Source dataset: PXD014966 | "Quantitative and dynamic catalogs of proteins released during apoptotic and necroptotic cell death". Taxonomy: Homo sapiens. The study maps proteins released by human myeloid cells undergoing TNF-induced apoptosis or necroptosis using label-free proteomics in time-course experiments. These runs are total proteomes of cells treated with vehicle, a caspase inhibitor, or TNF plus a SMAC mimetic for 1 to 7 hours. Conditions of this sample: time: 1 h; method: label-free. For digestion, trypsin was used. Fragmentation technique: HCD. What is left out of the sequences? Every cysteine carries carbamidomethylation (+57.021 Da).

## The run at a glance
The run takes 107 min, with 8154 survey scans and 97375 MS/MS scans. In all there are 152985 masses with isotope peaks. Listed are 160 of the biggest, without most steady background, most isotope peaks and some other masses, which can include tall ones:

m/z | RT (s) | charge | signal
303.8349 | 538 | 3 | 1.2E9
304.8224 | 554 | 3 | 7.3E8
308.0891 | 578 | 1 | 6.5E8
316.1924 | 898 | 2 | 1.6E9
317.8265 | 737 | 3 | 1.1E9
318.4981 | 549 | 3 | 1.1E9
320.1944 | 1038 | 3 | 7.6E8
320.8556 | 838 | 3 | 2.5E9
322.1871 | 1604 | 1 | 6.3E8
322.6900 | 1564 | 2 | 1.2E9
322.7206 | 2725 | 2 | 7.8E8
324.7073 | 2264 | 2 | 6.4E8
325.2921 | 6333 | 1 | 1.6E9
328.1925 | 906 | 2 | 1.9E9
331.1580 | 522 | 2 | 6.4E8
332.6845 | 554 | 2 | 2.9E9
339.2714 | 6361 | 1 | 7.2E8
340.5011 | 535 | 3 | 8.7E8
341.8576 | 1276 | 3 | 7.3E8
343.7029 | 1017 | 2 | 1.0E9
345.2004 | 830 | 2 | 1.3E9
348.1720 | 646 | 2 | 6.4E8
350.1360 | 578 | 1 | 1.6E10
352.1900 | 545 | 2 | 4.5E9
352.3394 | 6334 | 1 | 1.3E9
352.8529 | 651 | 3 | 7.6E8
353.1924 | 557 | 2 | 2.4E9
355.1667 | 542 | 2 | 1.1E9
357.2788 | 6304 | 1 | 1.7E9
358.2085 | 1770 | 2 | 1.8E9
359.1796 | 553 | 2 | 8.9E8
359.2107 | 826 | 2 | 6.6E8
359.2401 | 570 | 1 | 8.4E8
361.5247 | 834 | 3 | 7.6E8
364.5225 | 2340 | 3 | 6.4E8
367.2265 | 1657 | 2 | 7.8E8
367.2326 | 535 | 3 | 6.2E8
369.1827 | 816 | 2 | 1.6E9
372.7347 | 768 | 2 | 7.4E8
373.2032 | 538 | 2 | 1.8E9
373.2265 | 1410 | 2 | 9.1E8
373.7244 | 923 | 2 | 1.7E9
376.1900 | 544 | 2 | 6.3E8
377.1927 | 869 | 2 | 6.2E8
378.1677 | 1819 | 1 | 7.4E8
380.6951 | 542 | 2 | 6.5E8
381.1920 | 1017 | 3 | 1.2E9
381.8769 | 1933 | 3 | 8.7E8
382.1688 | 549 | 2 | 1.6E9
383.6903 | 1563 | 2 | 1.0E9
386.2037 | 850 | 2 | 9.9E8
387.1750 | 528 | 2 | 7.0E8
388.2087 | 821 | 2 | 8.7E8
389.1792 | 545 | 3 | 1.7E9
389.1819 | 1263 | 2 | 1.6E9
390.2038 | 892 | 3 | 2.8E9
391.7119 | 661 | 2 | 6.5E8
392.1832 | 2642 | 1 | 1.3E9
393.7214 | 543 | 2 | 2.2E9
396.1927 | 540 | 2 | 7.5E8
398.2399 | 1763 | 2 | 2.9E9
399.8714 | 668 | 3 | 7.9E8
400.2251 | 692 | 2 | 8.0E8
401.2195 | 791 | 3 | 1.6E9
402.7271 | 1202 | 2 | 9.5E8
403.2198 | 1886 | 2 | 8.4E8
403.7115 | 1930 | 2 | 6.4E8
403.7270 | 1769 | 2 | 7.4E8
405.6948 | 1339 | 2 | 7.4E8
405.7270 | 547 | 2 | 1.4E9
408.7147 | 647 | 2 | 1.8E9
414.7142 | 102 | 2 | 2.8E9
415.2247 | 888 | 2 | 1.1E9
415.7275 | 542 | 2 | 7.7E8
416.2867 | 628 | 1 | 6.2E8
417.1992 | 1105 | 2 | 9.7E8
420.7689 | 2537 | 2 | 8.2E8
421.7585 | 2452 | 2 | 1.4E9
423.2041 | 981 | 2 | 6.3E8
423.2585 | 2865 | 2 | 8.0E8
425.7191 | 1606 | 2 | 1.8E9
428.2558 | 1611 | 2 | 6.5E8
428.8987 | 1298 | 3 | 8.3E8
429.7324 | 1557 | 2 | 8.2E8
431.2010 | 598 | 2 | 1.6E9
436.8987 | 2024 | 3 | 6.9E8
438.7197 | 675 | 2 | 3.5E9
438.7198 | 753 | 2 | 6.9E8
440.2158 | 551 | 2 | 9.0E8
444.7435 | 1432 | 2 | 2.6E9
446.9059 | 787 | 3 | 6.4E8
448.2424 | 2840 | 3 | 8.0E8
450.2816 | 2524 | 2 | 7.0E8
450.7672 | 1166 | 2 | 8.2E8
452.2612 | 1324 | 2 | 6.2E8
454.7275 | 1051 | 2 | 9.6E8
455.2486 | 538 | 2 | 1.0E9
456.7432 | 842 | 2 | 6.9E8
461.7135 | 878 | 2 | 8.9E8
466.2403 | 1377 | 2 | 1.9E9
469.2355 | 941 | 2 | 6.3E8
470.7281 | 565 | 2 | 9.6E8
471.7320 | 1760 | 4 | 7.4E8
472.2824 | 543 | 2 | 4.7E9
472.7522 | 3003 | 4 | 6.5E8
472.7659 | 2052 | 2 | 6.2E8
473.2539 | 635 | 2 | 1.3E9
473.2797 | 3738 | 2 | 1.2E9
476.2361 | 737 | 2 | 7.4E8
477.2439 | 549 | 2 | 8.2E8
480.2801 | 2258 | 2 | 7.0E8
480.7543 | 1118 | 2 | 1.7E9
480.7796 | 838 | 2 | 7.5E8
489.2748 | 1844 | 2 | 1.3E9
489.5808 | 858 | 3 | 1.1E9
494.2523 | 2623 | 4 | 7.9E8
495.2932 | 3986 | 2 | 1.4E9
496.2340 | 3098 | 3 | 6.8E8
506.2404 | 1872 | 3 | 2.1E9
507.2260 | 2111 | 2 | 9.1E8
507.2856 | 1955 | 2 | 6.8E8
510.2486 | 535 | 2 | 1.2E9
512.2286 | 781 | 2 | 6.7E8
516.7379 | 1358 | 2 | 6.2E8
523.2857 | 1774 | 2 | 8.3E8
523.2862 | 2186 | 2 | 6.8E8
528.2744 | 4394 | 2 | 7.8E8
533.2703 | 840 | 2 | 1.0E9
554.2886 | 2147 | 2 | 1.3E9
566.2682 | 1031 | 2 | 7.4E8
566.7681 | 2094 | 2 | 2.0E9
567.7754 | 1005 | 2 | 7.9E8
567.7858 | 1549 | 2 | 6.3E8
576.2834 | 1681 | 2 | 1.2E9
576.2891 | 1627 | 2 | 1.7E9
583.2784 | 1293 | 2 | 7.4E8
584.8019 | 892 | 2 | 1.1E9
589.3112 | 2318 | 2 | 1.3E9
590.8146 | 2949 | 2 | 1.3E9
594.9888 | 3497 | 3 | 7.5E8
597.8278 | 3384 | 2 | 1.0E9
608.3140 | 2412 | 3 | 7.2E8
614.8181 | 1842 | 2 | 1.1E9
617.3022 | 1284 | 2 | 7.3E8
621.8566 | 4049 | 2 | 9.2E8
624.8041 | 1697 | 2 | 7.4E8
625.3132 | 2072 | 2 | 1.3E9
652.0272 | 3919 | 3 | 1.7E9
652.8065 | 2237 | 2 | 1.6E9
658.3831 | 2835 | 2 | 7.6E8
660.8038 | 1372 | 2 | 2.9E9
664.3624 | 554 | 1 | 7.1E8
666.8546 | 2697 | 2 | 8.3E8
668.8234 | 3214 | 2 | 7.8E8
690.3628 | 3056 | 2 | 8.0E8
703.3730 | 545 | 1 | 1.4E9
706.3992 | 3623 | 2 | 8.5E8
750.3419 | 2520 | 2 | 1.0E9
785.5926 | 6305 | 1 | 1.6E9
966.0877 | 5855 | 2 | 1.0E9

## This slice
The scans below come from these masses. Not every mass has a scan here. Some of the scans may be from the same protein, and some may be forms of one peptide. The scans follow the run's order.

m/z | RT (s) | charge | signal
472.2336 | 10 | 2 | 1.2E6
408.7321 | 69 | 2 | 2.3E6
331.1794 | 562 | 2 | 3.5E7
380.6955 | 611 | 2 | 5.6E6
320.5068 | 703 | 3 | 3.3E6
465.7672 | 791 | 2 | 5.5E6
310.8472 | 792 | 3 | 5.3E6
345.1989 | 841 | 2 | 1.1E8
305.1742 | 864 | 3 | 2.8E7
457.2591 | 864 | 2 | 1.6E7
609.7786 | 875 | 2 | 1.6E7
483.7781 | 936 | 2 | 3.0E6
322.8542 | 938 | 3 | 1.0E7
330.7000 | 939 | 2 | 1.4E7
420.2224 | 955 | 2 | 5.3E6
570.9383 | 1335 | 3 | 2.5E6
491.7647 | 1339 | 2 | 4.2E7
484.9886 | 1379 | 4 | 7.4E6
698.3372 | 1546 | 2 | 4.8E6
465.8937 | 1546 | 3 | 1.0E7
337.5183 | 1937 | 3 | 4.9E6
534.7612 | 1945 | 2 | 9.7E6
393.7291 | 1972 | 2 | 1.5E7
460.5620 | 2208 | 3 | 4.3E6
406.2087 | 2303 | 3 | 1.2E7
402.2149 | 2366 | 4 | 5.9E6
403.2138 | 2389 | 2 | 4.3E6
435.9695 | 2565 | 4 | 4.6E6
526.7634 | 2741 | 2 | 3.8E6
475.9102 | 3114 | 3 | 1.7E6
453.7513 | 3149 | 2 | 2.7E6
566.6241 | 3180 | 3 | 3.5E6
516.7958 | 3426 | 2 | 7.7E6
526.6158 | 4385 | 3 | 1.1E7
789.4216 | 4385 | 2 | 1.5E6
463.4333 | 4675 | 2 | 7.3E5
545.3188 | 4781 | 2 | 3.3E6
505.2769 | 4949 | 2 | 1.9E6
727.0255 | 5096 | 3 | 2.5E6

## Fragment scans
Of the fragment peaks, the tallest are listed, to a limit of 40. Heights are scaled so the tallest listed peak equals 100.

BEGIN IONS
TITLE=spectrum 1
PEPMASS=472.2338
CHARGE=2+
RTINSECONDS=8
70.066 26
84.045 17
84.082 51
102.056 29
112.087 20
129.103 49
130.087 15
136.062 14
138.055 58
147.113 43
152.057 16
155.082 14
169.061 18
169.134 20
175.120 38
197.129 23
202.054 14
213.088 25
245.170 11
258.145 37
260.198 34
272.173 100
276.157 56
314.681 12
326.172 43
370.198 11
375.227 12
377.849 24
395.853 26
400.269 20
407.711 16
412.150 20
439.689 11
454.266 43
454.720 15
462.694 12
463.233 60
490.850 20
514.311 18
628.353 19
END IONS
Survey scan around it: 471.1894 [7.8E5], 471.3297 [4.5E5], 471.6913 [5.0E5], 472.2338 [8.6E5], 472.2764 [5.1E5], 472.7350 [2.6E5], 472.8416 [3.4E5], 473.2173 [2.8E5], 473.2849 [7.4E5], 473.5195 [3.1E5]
Leading candidate: EGENNKPR
Probability correct: 99%
Annotation: 272.17: y2, 463.23: prec-H2O 2+, 84.08: immonium K-NH3, 175.12: y1, 102.06: a1, 70.07: immonium P, 400.27: y3, 412.15: b4-H2O, 112.09: immonium R-NH3, 628.35: y5, 169.06: b2-H2O, 514.31: y4, 84.05: immonium E-H2O, 407.71: y7 2+, 314.68: y5 2+, 370.20: y6-H2O 2+

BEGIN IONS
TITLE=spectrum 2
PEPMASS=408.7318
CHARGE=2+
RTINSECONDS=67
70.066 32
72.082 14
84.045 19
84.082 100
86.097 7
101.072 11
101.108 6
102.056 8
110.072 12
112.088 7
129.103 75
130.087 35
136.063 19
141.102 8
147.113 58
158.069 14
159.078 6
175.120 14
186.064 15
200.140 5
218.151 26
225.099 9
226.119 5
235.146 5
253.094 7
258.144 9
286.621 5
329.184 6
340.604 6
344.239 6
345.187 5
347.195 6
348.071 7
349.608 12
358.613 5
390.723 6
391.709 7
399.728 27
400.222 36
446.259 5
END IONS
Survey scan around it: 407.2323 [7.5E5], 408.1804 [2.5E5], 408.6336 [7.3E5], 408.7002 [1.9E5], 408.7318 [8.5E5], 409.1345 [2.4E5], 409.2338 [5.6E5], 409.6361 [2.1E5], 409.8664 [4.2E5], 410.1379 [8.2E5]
Leading candidate: QNKVEAK
Probability correct: 98%
Annotation: 84.08: immonium K-NH3, 129.10: y1-H2O, 147.11: y1, 400.22: prec-NH3 2+, 130.09: y1-NH3, 399.73: prec-H2O 2+, 218.15: y2, 84.05: immonium E-H2O, 72.08: immonium V, 101.07: a1, 225.10: b2-H2O, 102.06: immonium E, 101.11: immonium K, 329.18: y3-H2O, 347.20: y3, 200.14: y2-H2O, 446.26: y4

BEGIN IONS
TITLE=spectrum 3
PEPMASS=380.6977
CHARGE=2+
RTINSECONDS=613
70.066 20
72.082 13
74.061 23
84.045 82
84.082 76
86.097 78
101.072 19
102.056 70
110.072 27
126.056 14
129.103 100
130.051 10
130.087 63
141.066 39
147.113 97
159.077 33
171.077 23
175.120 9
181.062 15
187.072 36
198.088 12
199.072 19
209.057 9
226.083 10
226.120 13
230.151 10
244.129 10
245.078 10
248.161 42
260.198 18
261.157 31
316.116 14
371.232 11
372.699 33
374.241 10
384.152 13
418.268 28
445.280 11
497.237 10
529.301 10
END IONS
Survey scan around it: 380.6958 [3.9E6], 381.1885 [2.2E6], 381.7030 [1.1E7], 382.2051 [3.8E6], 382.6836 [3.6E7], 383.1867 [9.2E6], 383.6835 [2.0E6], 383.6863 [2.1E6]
Leading candidate: ADEALNK
Probability correct: 90%
Annotation: 129.10: y1-H2O, 147.11: y1, 84.05: immonium E-H2O, 86.10: immonium L/I, 84.08: immonium K-NH3, 102.06: immonium E, 130.09: y1-NH3, 187.07: b2, 159.08: a2, 261.16: y2, 316.12: b3, 445.28: y4, 244.13: y2-NH3, 374.24: y3

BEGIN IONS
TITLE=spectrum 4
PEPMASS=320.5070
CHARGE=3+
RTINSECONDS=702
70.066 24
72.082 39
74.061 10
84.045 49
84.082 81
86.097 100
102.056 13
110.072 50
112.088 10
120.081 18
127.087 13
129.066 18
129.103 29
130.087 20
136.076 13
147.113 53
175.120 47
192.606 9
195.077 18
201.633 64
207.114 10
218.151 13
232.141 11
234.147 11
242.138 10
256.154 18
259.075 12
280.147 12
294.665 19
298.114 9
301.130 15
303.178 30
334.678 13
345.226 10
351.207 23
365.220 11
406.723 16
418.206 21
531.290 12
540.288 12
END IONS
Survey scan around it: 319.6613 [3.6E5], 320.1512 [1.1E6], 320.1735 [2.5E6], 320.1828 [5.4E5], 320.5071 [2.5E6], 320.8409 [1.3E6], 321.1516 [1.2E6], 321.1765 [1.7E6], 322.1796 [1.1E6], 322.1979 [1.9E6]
Leading candidate: KYHIDGAR
Probability correct: 99%
Annotation: 86.10: immonium L/I, 84.08: immonium K-NH3, 110.07: immonium H, 175.12: y1, 303.18: y3, 418.21: y4, 334.68: y6 2+, 136.08: immonium Y, 531.29: y5, 112.09: immonium R-NH3

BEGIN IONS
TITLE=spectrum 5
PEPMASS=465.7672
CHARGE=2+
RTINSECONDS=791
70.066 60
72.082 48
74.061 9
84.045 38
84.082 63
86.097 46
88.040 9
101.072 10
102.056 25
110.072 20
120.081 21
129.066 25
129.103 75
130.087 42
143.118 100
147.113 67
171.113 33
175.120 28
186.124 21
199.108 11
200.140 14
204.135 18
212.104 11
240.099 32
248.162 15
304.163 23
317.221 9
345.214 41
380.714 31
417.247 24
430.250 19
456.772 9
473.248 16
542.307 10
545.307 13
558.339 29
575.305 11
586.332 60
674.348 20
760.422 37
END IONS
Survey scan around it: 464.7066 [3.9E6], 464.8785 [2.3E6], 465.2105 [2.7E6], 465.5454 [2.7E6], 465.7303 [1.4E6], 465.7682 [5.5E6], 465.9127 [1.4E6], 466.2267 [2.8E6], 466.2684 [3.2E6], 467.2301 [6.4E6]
Leading candidate: AVGKEELGK
Probability correct: 99%
Annotation: 143.12: a2, 129.10: y1-H2O, 147.11: y1, 84.08: immonium K-NH3, 72.08: immonium V, 86.10: immonium L/I, 130.09: y1-NH3, 84.05: immonium E-H2O, 760.42: y7, 171.11: b2, 380.71: y7 2+, 102.06: immonium E, 186.12: y2-H2O, 430.25: y8 2+, 204.14: y2, 200.14: a3, 575.31: y5, 317.22: y3

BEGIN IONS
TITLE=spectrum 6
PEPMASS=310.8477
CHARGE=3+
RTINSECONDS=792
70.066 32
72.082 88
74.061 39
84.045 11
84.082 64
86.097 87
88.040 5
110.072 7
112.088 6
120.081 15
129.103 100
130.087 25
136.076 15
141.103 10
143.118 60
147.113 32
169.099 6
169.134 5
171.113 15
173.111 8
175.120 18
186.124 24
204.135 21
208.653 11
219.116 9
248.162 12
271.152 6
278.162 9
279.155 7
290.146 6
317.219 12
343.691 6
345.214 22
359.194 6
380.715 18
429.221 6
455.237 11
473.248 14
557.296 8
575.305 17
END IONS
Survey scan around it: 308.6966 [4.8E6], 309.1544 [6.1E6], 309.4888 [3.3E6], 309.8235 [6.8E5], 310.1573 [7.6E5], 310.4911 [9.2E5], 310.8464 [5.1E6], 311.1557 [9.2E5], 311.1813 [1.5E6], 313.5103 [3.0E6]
The same neutral mass as scan 5, at another charge and at about the same time. Shared peaks include scan 5's b2, y1, y2, y3, y5 and y7 2+.
Leading candidate: AVGKEELGK
Probability correct: 99%
Annotation: 129.10: y1-H2O, 72.08: immonium V, 86.10: immonium L/I, 84.08: immonium K-NH3, 143.12: a2, 74.06: y1 2+, 147.11: y1, 130.09: y1-NH3, 186.12: y2-H2O, 204.14: y2, 380.72: y7 2+, 575.31: y5, 171.11: b2, 317.22: y3, 84.05: immonium E-H2O, 557.30: y5-H2O, 279.16: y5-H2O 2+, 343.69: y6-NH3 2+

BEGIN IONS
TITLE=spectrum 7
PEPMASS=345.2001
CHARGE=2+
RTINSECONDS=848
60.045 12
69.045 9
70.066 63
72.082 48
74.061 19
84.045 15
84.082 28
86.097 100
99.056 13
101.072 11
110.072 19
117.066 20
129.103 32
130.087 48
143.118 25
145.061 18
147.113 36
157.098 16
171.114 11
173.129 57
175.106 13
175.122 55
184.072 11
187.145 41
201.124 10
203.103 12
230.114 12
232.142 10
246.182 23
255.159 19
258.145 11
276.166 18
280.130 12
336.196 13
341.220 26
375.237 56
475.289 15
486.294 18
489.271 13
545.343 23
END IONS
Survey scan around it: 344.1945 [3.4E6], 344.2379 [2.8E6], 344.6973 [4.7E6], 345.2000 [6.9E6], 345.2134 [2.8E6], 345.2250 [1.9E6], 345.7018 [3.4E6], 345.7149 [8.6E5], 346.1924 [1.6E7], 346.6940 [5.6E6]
Leading candidate: GSGIVTR
Probability correct: 60%
Annotation: 86.10: immonium L/I, 375.24: y3, 175.12: y1, 72.08: immonium V, 545.34: y5, 117.07: a2, 74.06: immonium T, 276.17: y2, 145.06: b2, 336.20: prec-H2O 2+, 60.05: immonium S, 258.15: int(SGI), 184.07: b3-H2O

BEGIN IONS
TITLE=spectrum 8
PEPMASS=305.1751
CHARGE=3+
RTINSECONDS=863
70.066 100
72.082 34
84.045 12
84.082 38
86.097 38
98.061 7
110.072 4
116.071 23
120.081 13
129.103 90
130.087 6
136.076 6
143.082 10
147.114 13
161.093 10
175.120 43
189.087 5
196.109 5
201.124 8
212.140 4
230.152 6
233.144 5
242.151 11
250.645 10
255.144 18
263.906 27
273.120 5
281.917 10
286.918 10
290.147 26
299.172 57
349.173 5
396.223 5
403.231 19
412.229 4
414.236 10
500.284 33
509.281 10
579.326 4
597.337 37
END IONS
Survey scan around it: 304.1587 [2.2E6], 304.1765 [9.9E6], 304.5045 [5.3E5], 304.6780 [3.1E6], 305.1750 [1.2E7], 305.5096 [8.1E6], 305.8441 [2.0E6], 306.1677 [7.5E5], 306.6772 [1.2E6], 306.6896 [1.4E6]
Leading candidate: STKPPLDR
Probability correct: 99%
Annotation: 70.07: immonium P, 299.17: y5 2+, 175.12: y1, 84.08: immonium K-NH3, 86.10: immonium L/I, 597.34: y5, 500.28: y4, 290.15: y2, 403.23: y3, 250.65: y4 2+, 161.09: a2, 414.24: b4, 230.15: int(TK), 189.09: b2, 273.12: y2-NH3, 396.22: b4-H2O, 212.14: int(TK-H2O), 579.33: y5-H2O

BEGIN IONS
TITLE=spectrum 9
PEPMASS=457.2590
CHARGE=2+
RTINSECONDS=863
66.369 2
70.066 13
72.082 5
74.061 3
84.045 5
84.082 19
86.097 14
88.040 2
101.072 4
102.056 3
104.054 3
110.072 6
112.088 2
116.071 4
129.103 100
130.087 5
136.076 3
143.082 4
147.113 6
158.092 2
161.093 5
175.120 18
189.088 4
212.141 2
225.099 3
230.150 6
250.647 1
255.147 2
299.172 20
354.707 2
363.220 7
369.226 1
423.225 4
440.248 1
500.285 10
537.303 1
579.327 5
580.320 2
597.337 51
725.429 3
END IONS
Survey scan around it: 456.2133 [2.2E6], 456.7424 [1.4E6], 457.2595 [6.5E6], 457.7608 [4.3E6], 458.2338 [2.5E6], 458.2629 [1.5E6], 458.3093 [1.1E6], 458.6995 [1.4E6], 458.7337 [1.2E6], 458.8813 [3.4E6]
Same neutral mass as scan 8, at another charge and at about the same time. Recurring here: scan 8's b2, y1, y4, y4 2+, y5 and y5 2+.
Leading candidate: STKPPLDR
Probability correct: 98%
Annotation: 597.34: y5, 299.17: y5 2+, 84.08: immonium K-NH3, 175.12: y1, 86.10: immonium L/I, 70.07: immonium P, 500.29: y4, 363.22: y6 2+, 230.15: int(TK), 161.09: a2, 579.33: y5-H2O, 189.09: b2, 423.23: int(PPLD), 74.06: immonium T, 725.43: y6, 354.71: y6-NH3 2+, 112.09: immonium R-NH3, 212.14: int(TK-H2O), 88.04: immonium D, 158.09: y1-NH3, 250.65: y4 2+

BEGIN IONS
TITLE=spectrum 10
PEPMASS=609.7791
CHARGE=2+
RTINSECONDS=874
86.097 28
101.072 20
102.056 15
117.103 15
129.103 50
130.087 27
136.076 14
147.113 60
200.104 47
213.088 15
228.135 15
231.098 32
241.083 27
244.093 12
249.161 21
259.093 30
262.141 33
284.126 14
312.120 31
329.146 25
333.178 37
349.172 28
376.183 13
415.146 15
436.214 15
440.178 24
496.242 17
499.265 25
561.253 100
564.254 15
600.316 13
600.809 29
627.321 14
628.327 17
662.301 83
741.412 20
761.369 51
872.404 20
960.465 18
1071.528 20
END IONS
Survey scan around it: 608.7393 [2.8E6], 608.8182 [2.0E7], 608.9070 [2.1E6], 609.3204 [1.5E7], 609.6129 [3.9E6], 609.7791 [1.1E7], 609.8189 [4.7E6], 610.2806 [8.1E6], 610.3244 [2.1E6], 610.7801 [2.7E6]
Leading candidate: EEAQVTPDSDK
Probability correct: 99%
Annotation: 561.25: y5, 662.30: y6, 147.11: y1, 761.37: y7, 129.10: y1-H2O, 200.10: int(AQ), 262.14: y2, 231.10: a2, 312.12: b3-H2O, 259.09: b2, 349.17: y3, 241.08: b2-H2O, 130.09: y1-NH3, 329.15: int(EAQ), 440.18: b4-H2O, 101.07: immonium Q, 872.40: y8-NH3, 960.47: y9, 102.06: a1, 213.09: int(PD), 436.21: y8-H2O 2+, 415.15: int(PDSD), 228.14: int(QV)

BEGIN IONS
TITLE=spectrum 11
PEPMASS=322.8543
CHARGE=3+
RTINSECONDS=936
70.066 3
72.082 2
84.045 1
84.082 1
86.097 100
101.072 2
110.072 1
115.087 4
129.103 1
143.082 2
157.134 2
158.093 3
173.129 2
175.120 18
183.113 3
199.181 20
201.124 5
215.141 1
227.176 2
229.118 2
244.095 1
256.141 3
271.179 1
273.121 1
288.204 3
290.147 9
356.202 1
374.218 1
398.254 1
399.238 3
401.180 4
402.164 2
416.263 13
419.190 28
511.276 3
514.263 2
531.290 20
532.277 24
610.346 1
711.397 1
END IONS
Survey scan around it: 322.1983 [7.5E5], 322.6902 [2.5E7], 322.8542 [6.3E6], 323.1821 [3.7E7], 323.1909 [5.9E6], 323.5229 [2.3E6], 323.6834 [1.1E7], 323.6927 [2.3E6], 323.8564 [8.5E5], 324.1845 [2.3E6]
Leading candidate: AALTVHQAR
Probability correct: 99%
Annotation: 86.10: immonium L/I, 175.12: y1, 201.12: int(TV), 115.09: a2, 256.14: y4 2+, 511.28: y4, 158.09: y1-NH3, 183.11: int(TV-H2O), 72.08: immonium V, 143.08: b2, 101.07: immonium Q, 173.13: int(TV-CO), 110.07: immonium H, 374.22: y3, 356.20: y6 2+, 215.14: int(LT), 711.40: y6, 610.35: y5, 84.05: immonium Q-NH3

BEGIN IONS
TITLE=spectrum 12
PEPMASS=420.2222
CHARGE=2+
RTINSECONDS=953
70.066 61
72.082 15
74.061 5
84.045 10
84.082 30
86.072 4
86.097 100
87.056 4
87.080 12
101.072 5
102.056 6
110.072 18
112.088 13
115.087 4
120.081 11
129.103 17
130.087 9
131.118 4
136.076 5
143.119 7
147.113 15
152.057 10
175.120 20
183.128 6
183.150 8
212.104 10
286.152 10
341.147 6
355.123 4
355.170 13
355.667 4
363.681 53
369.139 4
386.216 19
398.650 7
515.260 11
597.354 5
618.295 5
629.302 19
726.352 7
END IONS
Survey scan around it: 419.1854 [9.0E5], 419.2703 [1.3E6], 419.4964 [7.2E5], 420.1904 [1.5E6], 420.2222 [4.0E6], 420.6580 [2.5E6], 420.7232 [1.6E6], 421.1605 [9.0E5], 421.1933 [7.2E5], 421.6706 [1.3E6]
Leading candidate: LPNEPNR
Probability correct: 85%
Annotation: 86.10: immonium L/I, 70.07: immonium P, 363.68: y6 2+, 175.12: y1, 386.22: y3, 629.30: y5, 355.17: y6-NH3 2+, 112.09: immonium R-NH3, 515.26: y4, 212.10: int(PN), 84.05: immonium E-H2O, 183.15: a2, 726.35: y6, 102.06: immonium E, 341.15: int(PNE), 87.06: immonium N

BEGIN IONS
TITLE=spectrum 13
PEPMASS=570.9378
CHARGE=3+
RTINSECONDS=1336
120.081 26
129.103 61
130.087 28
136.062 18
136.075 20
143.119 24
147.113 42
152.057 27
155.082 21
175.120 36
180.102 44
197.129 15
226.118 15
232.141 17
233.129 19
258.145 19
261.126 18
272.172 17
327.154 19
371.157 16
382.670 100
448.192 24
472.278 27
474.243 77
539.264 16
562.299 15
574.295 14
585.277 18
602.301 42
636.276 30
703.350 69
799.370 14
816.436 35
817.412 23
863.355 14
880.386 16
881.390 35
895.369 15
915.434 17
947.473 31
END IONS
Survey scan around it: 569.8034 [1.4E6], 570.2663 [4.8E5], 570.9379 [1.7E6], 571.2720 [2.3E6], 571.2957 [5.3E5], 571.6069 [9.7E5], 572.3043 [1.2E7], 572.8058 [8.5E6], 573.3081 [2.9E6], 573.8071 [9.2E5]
Leading candidate: PGTDQHQMLTQGAGNR
Probability correct: 99%
Annotation: 382.67: b7 2+, 474.24: y5, 703.35: y7, 602.30: y6, 175.12: y1, 816.44: y8, 947.47: y9, 636.28: b6, 448.19: b8 2+, 155.08: b2, 585.28: y6-NH3, 371.16: b4, 895.37: b8

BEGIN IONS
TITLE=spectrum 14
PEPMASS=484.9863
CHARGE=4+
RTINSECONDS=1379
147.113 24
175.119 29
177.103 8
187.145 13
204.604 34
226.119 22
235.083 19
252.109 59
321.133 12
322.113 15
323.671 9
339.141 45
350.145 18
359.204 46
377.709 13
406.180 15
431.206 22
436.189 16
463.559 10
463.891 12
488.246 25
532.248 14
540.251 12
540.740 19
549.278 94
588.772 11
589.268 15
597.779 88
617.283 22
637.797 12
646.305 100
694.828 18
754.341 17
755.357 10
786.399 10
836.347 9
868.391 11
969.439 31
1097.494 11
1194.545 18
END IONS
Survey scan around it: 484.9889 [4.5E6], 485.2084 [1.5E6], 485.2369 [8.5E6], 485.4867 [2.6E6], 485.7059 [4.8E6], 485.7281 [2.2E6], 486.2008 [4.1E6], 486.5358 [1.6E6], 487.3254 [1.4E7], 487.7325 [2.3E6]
Leading candidate: NHSPLPPPQTNHEEPSR
Probability correct: 99%
Annotation: 646.31: y11 2+, 549.28: b5, 597.78: y10 2+, 252.11: b2, 359.20: y3, 339.14: b3, 969.44: y8, 175.12: y1, 488.25: y4, 617.28: y5, 431.21: y11 3+, 226.12: int(PQ), 235.08: b2-NH3, 540.74: y9-NH3 2+, 1194.55: y10, 694.83: y12 2+, 754.34: y6, 589.27: y10-NH3 2+, 322.11: b3-NH3, 532.25: b5-NH3, 321.13: b3-H2O, 540.25: y9-H2O 2+, 463.89: y12 3+ M+1, 637.80: y11-NH3 2+, 588.77: y10-H2O 2+, 1097.49: y9, 868.39: y7, 463.56: y12 3+, 323.67: b6 2+

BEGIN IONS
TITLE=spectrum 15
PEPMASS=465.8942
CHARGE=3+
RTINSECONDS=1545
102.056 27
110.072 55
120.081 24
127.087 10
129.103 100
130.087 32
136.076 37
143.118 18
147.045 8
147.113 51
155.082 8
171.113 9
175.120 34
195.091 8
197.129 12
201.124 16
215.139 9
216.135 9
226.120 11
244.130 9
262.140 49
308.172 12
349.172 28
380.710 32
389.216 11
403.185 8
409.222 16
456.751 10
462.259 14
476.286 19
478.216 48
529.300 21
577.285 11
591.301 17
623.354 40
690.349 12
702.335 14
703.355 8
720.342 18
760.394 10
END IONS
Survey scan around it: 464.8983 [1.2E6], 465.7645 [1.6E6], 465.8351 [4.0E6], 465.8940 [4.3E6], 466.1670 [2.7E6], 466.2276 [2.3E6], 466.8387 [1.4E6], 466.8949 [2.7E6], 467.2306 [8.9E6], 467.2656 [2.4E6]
Leading candidate: SKAELM(ox)EISEDK
Probability correct: 99%
Annotation: 129.10: y1-H2O, 147.11: y1, 262.14: y2, 478.22: y4, 130.09: y1-NH3, 102.06: immonium E, 529.30: b5, 720.34: y6, 591.30: y5, 702.34: y6-H2O, 216.14: b2, 244.13: y2-H2O

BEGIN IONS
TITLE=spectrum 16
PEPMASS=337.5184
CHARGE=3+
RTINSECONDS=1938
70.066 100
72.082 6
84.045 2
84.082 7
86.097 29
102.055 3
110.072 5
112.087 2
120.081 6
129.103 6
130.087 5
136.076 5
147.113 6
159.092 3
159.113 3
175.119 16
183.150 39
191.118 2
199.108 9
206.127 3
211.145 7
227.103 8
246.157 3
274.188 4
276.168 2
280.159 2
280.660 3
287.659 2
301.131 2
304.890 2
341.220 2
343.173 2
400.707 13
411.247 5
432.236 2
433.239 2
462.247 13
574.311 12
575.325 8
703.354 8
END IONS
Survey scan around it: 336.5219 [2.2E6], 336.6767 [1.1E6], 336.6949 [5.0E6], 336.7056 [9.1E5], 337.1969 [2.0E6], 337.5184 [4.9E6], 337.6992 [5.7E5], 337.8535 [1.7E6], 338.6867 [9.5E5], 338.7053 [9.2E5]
Leading candidate: PLPEYHVR
Probability correct: 99%
Annotation: 70.07: immonium P, 183.15: a2, 86.10: immonium L/I, 175.12: y1, 400.71: y6 2+, 574.31: y4, 199.11: int(PE-CO), 227.10: int(PE), 703.35: y5, 211.15: b2, 72.08: immonium V, 411.25: y3, 110.07: immonium H, 136.08: immonium Y, 274.19: y2, 206.13: y3 2+, 102.06: immonium E, 84.05: immonium E-H2O, 287.66: y4 2+, 301.13: int(YH), 343.17: y5-H2O 2+, 112.09: immonium R-NH3

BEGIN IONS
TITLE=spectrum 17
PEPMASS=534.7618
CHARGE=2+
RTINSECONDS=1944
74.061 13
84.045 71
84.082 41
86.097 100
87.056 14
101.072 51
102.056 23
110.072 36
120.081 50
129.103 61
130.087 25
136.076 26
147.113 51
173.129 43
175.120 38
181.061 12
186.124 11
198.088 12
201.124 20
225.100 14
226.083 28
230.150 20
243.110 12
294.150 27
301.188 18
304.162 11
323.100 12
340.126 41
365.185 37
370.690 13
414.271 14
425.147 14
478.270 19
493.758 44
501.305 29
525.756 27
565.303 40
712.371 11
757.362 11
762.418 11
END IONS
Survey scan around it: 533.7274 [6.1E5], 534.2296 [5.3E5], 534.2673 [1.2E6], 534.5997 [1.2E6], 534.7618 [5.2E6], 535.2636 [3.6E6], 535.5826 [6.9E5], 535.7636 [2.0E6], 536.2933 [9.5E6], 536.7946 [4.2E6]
Leading candidate: QNNFSLAM(ox)K
Probability correct: 99%
Annotation: 86.10: immonium L/I, 84.05: immonium Q-NH3, 129.10: y1-H2O, 101.07: a1, 147.11: y1, 120.08: immonium F, 173.13: int(SL-CO), 84.08: immonium K-NH3, 340.13: b3-NH3, 565.30: y5, 365.19: y3, 501.31: y5-CH4SO, 226.08: b2-NH3, 525.76: prec-H2O 2+, 294.15: y2, 130.09: y1-NH3, 201.12: int(SL), 230.15: y2-CH4SO, 478.27: y4, 301.19: y3-CH4SO, 225.10: b2-H2O, 87.06: immonium N, 414.27: y4-CH4SO, 243.11: b2, 762.42: y7-CH4SO, 757.36: b7-H2O, 712.37: y6

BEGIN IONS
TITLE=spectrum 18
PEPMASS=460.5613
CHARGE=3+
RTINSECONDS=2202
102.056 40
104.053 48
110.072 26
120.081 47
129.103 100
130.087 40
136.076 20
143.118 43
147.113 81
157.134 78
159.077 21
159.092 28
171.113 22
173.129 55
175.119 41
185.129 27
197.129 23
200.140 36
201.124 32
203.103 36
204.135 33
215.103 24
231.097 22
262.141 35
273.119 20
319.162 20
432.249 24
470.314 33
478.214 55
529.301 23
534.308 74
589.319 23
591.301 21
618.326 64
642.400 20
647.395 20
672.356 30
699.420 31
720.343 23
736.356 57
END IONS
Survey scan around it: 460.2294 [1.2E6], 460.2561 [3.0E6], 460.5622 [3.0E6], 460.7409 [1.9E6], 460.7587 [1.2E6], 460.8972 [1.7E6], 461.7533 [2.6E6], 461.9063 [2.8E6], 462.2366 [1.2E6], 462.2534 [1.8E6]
Relative to scan 15, this peptide measures about 16.00 Da lighter. Recurring here: that scan's b5, y1, y2, y4, y5 and y6.
Leading candidate: SKAELMEISEDK
Probability correct: 99%
Annotation: 129.10: y1-H2O, 147.11: y1, 478.21: y4, 104.05: immonium M, 130.09: y1-NH3, 102.06: immonium E, 262.14: y2, 720.34: y6, 529.30: b5, 231.10: y4-NH3 2+, 591.30: y5

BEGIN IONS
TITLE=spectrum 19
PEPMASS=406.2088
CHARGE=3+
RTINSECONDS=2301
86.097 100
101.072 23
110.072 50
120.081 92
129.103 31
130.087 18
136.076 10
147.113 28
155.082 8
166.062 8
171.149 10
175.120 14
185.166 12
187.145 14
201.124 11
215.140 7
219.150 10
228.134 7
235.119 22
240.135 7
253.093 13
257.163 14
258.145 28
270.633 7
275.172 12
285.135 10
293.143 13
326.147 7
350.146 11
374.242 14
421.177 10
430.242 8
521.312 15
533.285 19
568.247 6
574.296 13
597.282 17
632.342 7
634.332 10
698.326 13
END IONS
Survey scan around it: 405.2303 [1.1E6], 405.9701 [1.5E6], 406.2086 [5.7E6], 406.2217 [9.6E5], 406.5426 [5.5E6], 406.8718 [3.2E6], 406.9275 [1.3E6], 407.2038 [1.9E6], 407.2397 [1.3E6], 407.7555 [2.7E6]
Leading candidate: APHDFQFVQK
Probability correct: 99%
Annotation: 120.08: immonium F, 110.07: immonium H, 129.10: y1-H2O, 147.11: y1, 258.15: y2-NH3, 101.07: immonium Q, 130.09: y1-NH3, 521.31: y4, 257.16: y2-H2O, 374.24: y3, 275.17: y2, 350.15: int(PHD), 421.18: b4, 632.34: y5-NH3, 568.25: b5

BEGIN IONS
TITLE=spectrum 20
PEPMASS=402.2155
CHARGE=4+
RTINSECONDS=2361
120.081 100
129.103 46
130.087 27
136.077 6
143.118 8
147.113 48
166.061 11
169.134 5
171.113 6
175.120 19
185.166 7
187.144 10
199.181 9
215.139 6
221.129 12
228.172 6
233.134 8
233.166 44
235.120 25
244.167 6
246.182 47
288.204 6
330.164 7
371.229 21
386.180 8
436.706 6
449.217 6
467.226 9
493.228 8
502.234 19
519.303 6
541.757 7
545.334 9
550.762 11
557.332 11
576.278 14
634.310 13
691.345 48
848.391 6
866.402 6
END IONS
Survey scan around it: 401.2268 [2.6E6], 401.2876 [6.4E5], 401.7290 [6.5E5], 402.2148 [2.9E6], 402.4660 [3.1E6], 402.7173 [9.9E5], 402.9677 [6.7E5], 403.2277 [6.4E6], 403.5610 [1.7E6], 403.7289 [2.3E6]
Leading candidate: FIPHENGVHTIDVK
Probability correct: 60%
Annotation: 120.08: immonium F, 147.11: y1, 246.18: y2, 129.10: y1-H2O, 233.17: a2, 130.09: y1-NH3, 235.12: int(PH), 557.33: y5-H2O, 187.14: int(TI-CO), 467.23: int(HTID), 330.16: int(TID), 228.17: y2-H2O, 215.14: int(TI)

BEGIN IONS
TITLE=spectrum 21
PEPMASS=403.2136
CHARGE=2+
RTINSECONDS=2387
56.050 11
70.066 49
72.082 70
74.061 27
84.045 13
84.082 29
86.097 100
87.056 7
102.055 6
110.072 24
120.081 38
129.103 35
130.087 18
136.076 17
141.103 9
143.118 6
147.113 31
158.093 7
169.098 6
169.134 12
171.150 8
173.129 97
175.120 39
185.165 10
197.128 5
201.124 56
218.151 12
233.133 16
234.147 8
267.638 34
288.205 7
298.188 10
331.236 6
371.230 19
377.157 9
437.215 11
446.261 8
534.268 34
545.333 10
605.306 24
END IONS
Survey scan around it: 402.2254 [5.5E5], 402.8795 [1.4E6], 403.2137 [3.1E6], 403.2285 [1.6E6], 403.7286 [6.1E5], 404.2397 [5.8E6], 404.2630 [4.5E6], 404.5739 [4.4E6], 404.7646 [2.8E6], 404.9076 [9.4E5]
Leading candidate: SLAPFDR
Probability correct: 95%
Annotation: 86.10: immonium L/I, 173.13: a2, 201.12: b2, 70.07: immonium P, 175.12: y1, 120.08: immonium F, 267.64: y4 2+, 534.27: y4, 605.31: y5, 437.22: y3, 141.10: int(AP-CO), 158.09: y1-NH3, 169.10: int(AP)

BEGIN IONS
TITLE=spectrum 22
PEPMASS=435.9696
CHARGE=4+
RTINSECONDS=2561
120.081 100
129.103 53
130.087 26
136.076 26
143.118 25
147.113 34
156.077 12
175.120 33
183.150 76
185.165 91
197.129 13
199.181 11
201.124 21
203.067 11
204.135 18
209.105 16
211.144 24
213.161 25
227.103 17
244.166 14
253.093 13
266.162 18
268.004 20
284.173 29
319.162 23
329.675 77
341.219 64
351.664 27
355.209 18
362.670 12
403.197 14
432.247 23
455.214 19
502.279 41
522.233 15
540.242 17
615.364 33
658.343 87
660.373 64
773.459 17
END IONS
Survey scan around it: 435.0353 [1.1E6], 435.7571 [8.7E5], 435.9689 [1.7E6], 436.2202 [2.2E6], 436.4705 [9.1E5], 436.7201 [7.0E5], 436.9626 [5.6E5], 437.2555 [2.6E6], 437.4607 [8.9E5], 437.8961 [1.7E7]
Leading candidate: VDHTSPSSDSLLFAHK
Probability correct: 90%
Annotation: 120.08: immonium F, 129.10: y1-H2O, 502.28: y4, 147.11: y1, 615.36: y5, 284.17: y2, 130.09: y1-NH3, 266.16: y2-H2O, 355.21: y3, 540.24: b5, 522.23: b5-H2O, 362.67: b7 2+

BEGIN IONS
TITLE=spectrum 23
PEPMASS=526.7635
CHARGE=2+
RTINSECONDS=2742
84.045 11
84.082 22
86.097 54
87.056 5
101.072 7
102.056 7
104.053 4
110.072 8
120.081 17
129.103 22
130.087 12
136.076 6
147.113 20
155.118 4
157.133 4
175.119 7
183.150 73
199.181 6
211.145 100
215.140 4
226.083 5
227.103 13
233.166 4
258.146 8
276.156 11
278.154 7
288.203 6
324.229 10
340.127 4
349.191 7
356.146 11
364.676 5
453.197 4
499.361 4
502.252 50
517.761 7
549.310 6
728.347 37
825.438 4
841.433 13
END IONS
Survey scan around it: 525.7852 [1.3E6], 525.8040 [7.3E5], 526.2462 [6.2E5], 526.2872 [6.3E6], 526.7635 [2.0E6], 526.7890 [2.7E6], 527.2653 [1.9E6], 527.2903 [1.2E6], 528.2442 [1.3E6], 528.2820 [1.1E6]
Relative to scan 17, this peptide measures about 16.00 Da lighter. Recurring here: scan 17's y1. Shifted by that mass: scan 17's y2 to 278.15, y3 to 349.19, y5 to 549.31.
Leading candidate: QNNFSLAMK
Probability correct: 99%
Annotation: 86.10: immonium L/I, 84.08: immonium K-NH3, 129.10: y1-H2O, 147.11: y1, 120.08: immonium F, 130.09: y1-NH3, 84.05: immonium Q-NH3, 101.07: a1, 278.15: y2, 349.19: y3, 517.76: prec-H2O 2+, 549.31: y5, 226.08: b2-NH3, 87.06: immonium N, 104.05: immonium M, 340.13: b3-NH3

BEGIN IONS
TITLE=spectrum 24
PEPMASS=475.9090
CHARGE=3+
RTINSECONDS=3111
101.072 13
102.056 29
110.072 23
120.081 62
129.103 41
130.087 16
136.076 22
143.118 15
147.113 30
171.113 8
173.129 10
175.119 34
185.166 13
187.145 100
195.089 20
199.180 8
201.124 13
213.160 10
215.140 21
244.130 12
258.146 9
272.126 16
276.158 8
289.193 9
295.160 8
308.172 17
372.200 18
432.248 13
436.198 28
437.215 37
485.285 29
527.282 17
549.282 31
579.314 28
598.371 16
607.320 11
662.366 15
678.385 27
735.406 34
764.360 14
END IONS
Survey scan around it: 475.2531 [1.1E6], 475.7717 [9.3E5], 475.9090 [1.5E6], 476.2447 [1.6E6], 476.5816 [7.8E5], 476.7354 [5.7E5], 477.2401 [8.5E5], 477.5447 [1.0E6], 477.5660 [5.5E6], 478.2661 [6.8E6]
Leading candidate: GHLEPTELLM(ox)NR
Probability correct: 99%
Annotation: 437.22: b4, 175.12: y1, 549.28: y4, 102.06: immonium E, 485.29: y4-CH4SO, 436.20: y3, 110.07: immonium H, 195.09: b2, 372.20: y3-CH4SO, 308.17: b3, 598.37: y5-CH4SO, 662.37: y5, 764.36: b7, 607.32: y10-H2O 2+

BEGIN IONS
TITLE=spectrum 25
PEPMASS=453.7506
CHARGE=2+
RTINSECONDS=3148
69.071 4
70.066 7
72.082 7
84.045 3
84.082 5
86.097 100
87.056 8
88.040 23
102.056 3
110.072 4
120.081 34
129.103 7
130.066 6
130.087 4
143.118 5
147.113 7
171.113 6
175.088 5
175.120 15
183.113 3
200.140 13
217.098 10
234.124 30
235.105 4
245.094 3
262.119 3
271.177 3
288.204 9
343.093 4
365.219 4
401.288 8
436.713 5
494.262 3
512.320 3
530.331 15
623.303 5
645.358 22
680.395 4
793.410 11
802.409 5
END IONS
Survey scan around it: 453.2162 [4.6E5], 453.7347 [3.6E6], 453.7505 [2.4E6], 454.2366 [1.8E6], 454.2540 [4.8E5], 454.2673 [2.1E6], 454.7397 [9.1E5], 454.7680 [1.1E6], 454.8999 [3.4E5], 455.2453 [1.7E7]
Leading candidate: IGIEEFAK
Probability correct: 99%
Annotation: 86.10: immonium L/I, 120.08: immonium F, 200.14: y2-H2O, 793.41: y7, 147.11: y1, 129.10: y1-H2O, 171.11: b2, 143.12: a2, 623.30: y5, 84.08: immonium K-NH3, 365.22: y3, 130.09: y1-NH3, 102.06: immonium E, 84.05: immonium E-H2O, 494.26: y4

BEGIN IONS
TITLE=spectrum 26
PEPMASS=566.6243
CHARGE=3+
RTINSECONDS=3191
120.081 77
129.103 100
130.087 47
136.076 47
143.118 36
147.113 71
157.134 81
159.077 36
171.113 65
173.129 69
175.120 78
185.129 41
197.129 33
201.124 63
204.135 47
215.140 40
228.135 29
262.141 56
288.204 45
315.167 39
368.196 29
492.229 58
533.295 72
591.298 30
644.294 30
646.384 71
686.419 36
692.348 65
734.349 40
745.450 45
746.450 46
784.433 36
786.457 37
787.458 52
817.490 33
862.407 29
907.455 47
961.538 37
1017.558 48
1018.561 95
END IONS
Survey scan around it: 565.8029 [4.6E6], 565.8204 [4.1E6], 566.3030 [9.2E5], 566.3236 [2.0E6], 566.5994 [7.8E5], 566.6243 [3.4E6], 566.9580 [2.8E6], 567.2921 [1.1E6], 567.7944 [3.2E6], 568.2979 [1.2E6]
Leading candidate: ALILHDDEVTVTEDK
Probability correct: 99%
Annotation: 129.10: y1-H2O, 157.13: a2, 147.11: y1, 692.35: y6, 492.23: y4, 262.14: y2, 907.46: b8, 130.09: y1-NH3, 185.13: b2, 644.29: y11 2+, 591.30: y5

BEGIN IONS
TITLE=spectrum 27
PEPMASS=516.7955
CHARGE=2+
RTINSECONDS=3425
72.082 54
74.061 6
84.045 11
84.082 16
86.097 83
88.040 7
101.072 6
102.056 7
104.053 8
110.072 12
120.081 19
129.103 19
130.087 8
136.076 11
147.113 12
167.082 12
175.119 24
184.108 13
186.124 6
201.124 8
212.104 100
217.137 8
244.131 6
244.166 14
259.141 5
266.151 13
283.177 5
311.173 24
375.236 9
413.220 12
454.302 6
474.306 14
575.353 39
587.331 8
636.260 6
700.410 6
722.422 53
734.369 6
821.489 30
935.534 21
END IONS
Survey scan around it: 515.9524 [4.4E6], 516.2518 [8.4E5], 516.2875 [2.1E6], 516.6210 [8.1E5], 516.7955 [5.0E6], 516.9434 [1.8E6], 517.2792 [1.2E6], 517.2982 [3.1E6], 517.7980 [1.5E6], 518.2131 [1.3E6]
Leading candidate: PNVFTVVTR
Probability correct: 99%
Annotation: 212.10: b2, 72.08: immonium V, 722.42: y6, 575.35: y5, 821.49: y7, 311.17: b3, 175.12: y1, 935.53: y8, 120.08: immonium F, 474.31: y4, 184.11: a2, 375.24: y3, 201.12: int(TV), 74.06: immonium T, 283.18: a3, 259.14: y2-NH3

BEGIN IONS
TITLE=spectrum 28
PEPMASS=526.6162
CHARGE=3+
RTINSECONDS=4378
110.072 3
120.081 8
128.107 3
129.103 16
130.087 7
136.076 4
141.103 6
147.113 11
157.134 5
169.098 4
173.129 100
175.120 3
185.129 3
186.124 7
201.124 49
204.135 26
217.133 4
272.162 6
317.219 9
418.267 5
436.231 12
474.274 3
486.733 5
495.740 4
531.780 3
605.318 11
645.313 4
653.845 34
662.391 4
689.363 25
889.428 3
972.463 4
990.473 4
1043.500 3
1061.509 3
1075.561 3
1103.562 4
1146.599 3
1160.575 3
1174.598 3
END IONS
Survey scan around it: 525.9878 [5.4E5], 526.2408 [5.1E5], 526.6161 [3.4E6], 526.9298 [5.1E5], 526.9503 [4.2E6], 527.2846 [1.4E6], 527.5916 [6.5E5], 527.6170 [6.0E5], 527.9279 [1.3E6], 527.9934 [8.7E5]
Leading candidate: SLAPFDREPFTLGK
Probability correct: 99%
Annotation: 173.13: a2, 201.12: b2, 653.85: y11 2+, 204.14: y2, 689.36: y12 2+, 129.10: y1-H2O, 436.23: y11 3+, 147.11: y1, 605.32: y10 2+, 317.22: y3, 120.08: immonium F, 130.09: y1-NH3, 186.12: y2-H2O, 272.16: b3, 141.10: int(AP-CO), 418.27: y4, 157.13: int(LA-CO), 662.39: y6, 169.10: int(AP), 185.13: int(LA), 531.78: y9 2+, 474.27: y8 2+, 1160.58: b10

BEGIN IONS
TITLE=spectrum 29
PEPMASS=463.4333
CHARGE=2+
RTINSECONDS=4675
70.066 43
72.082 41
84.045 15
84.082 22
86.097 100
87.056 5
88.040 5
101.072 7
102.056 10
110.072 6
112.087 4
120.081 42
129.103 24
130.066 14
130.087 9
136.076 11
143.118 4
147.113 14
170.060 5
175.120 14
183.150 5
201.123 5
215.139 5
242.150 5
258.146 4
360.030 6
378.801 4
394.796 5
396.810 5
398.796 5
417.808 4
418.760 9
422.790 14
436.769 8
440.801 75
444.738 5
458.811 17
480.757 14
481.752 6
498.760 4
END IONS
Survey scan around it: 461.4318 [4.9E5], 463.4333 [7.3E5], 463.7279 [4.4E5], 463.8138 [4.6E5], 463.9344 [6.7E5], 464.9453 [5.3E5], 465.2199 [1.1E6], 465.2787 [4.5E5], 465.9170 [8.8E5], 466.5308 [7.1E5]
Leading candidate: no confident match

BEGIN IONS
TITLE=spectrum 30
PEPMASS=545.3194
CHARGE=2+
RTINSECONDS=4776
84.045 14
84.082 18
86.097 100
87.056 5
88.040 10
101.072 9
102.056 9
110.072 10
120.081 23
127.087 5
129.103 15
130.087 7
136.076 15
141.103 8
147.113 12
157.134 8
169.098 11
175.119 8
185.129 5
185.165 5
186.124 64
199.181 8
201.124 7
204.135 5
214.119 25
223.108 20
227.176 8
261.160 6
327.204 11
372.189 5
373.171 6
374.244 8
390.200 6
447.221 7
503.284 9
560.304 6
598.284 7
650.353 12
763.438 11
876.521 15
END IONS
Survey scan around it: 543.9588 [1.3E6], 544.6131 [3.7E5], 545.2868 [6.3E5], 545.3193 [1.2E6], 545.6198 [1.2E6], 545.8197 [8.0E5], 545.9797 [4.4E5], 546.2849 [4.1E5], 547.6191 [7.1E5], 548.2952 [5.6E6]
Leading candidate: NVLLFLQDK
Probability correct: 99%
Annotation: 86.10: immonium L/I, 186.12: a2, 214.12: b2, 120.08: immonium F, 84.08: immonium K-NH3, 876.52: y7, 129.10: y1-H2O, 84.05: immonium Q-NH3, 650.35: y5, 147.11: y1, 327.20: b3, 763.44: y6, 88.04: immonium D, 101.07: immonium Q, 503.28: y4, 199.18: int(LL-CO), 227.18: int(LL), 374.24: int(LLF), 130.09: y1-NH3, 390.20: y3, 261.16: int(LF), 373.17: y3-NH3, 87.06: a1, 372.19: y3-H2O

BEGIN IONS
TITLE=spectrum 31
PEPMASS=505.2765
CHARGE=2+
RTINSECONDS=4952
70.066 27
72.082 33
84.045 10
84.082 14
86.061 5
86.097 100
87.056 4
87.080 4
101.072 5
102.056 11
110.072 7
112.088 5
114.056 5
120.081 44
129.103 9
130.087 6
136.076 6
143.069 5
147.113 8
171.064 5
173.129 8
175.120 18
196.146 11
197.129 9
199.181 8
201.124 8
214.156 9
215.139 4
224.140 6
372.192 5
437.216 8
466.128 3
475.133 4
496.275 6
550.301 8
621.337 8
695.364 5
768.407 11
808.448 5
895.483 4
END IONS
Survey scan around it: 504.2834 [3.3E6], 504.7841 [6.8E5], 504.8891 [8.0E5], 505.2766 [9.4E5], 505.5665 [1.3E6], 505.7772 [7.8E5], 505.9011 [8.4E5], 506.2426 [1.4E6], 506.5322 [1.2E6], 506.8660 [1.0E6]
Leading candidate: QLFALFDR
Probability correct: 99%
Annotation: 86.10: immonium L/I, 120.08: immonium F, 175.12: y1, 768.41: y6, 84.05: immonium Q-NH3, 214.16: a2, 621.34: y5, 437.22: y3, 550.30: y4, 224.14: b2-H2O, 496.28: prec-H2O 2+, 101.07: a1, 372.19: b3-NH3, 112.09: immonium R-NH3

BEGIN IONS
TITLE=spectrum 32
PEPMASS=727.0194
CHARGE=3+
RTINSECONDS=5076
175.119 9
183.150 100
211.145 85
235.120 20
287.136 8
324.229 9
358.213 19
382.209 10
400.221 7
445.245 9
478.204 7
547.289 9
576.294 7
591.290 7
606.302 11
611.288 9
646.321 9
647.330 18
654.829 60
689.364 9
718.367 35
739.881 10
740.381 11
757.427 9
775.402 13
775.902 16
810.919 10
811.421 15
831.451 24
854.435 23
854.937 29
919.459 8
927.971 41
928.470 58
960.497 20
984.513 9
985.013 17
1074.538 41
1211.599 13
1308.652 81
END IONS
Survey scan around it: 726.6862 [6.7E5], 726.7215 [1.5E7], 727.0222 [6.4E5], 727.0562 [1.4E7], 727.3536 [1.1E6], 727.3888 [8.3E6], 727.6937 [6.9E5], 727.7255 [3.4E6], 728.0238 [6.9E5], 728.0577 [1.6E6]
Leading candidate: unassigned

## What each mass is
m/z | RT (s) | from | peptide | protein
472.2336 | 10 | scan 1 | EGENNKPR | CBX5
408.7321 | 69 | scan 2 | QNKVEAK | SSB
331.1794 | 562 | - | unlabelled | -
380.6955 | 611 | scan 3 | ADEALNK | MSH6
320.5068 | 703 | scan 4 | KYHIDGAR | LCP2
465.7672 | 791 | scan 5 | AVGKEELGK | HYOU1
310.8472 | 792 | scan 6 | AVGKEELGK | HYOU1
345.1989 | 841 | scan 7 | GSGIVTR (uncertain) | DNM2 (or a close relative), if the peptide is right
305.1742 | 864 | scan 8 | STKPPLDR | LCP2
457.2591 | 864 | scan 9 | STKPPLDR | LCP2
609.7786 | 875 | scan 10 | EEAQVTPDSDK | FLNB
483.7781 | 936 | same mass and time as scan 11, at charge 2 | AALTVHQAR | RUSF1
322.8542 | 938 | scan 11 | AALTVHQAR | RUSF1
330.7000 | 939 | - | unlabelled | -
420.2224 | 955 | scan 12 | LPNEPNR | DPP9
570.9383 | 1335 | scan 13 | PGTDQHQMLTQGAGNR | ZEB2
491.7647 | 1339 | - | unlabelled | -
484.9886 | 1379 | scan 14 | NHSPLPPPQTNHEEPSR | LCP2
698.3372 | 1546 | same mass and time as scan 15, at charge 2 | SKAELM(ox)EISEDK | SSB
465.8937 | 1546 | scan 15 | SKAELM(ox)EISEDK | SSB
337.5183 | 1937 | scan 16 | PLPEYHVR | PRKDC
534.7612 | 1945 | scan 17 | QNNFSLAM(ox)K | PRKDC
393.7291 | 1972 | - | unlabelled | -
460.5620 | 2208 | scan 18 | SKAELMEISEDK | SSB
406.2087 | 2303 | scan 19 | APHDFQFVQK | DPP9
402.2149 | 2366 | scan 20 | FIPHENGVHTIDVK (uncertain) | FLNB, if the peptide is right
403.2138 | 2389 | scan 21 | SLAPFDR | LCP2
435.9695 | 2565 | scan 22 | VDHTSPSSDSLLFAHK | PRKDC
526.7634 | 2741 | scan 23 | QNNFSLAMK | PRKDC
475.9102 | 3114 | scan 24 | GHLEPTELLM(ox)NR | ZEB2
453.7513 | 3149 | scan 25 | IGIEEFAK | LPCAT2
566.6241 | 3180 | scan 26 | ALILHDDEVTVTEDK | RPLP1
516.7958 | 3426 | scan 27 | PNVFTVVTR | FLNB
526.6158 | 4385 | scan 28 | SLAPFDREPFTLGK | LCP2
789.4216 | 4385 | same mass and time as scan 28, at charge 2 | SLAPFDREPFTLGK | LCP2
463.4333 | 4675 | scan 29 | unlabelled | -
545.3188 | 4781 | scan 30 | NVLLFLQDK | ATP6AP1
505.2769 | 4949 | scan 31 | QLFALFDR | LPCAT2
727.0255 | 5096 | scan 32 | unlabelled | -

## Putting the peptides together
- Scans 2, 15 and 18: 2 peptides of Lupus La protein (SSB, P05455). These scans cover residues 75-86 and 198-204 of its 408 residues.
- Scans 4, 8, 9, 14, 21 and 28: 5 peptides of Lymphocyte cytosolic protein 2 (LCP2, Q13094). These scans cover residues 38-45, 205-221 and 238-259 of its 533 residues.
- Scans 10 and 27: 2 peptides of Filamin-B (FLNB, O75369). These scans cover residues 301-311 and 1346-1354 of its 2602 residues. Scan 20 may belong here too.
- Scans 12 and 19: 2 peptides of Dipeptidyl peptidase 9 (DPP9, Q86TI2). These scans cover residues 52-61 and 793-799 of its 863 residues.
- Scans 13 and 24: 2 peptides of Zinc finger E-box-binding homeobox 2 (ZEB2, O60315). These scans cover residues 265-280 and 1099-1110 of its 1214 residues.
- Scans 16, 17, 22 and 23: 3 peptides of DNA-dependent protein kinase catalytic subunit (PRKDC, P78527). These scans cover residues 2668-2683, 3249-3257 and 3711-3718 of its 4128 residues.
- Scans 25 and 31: 2 peptides of Lysophosphatidylcholine acyltransferase 2 (LPCAT2, Q7L5N7). These scans cover residues 379-386 and 398-405 of its 544 residues.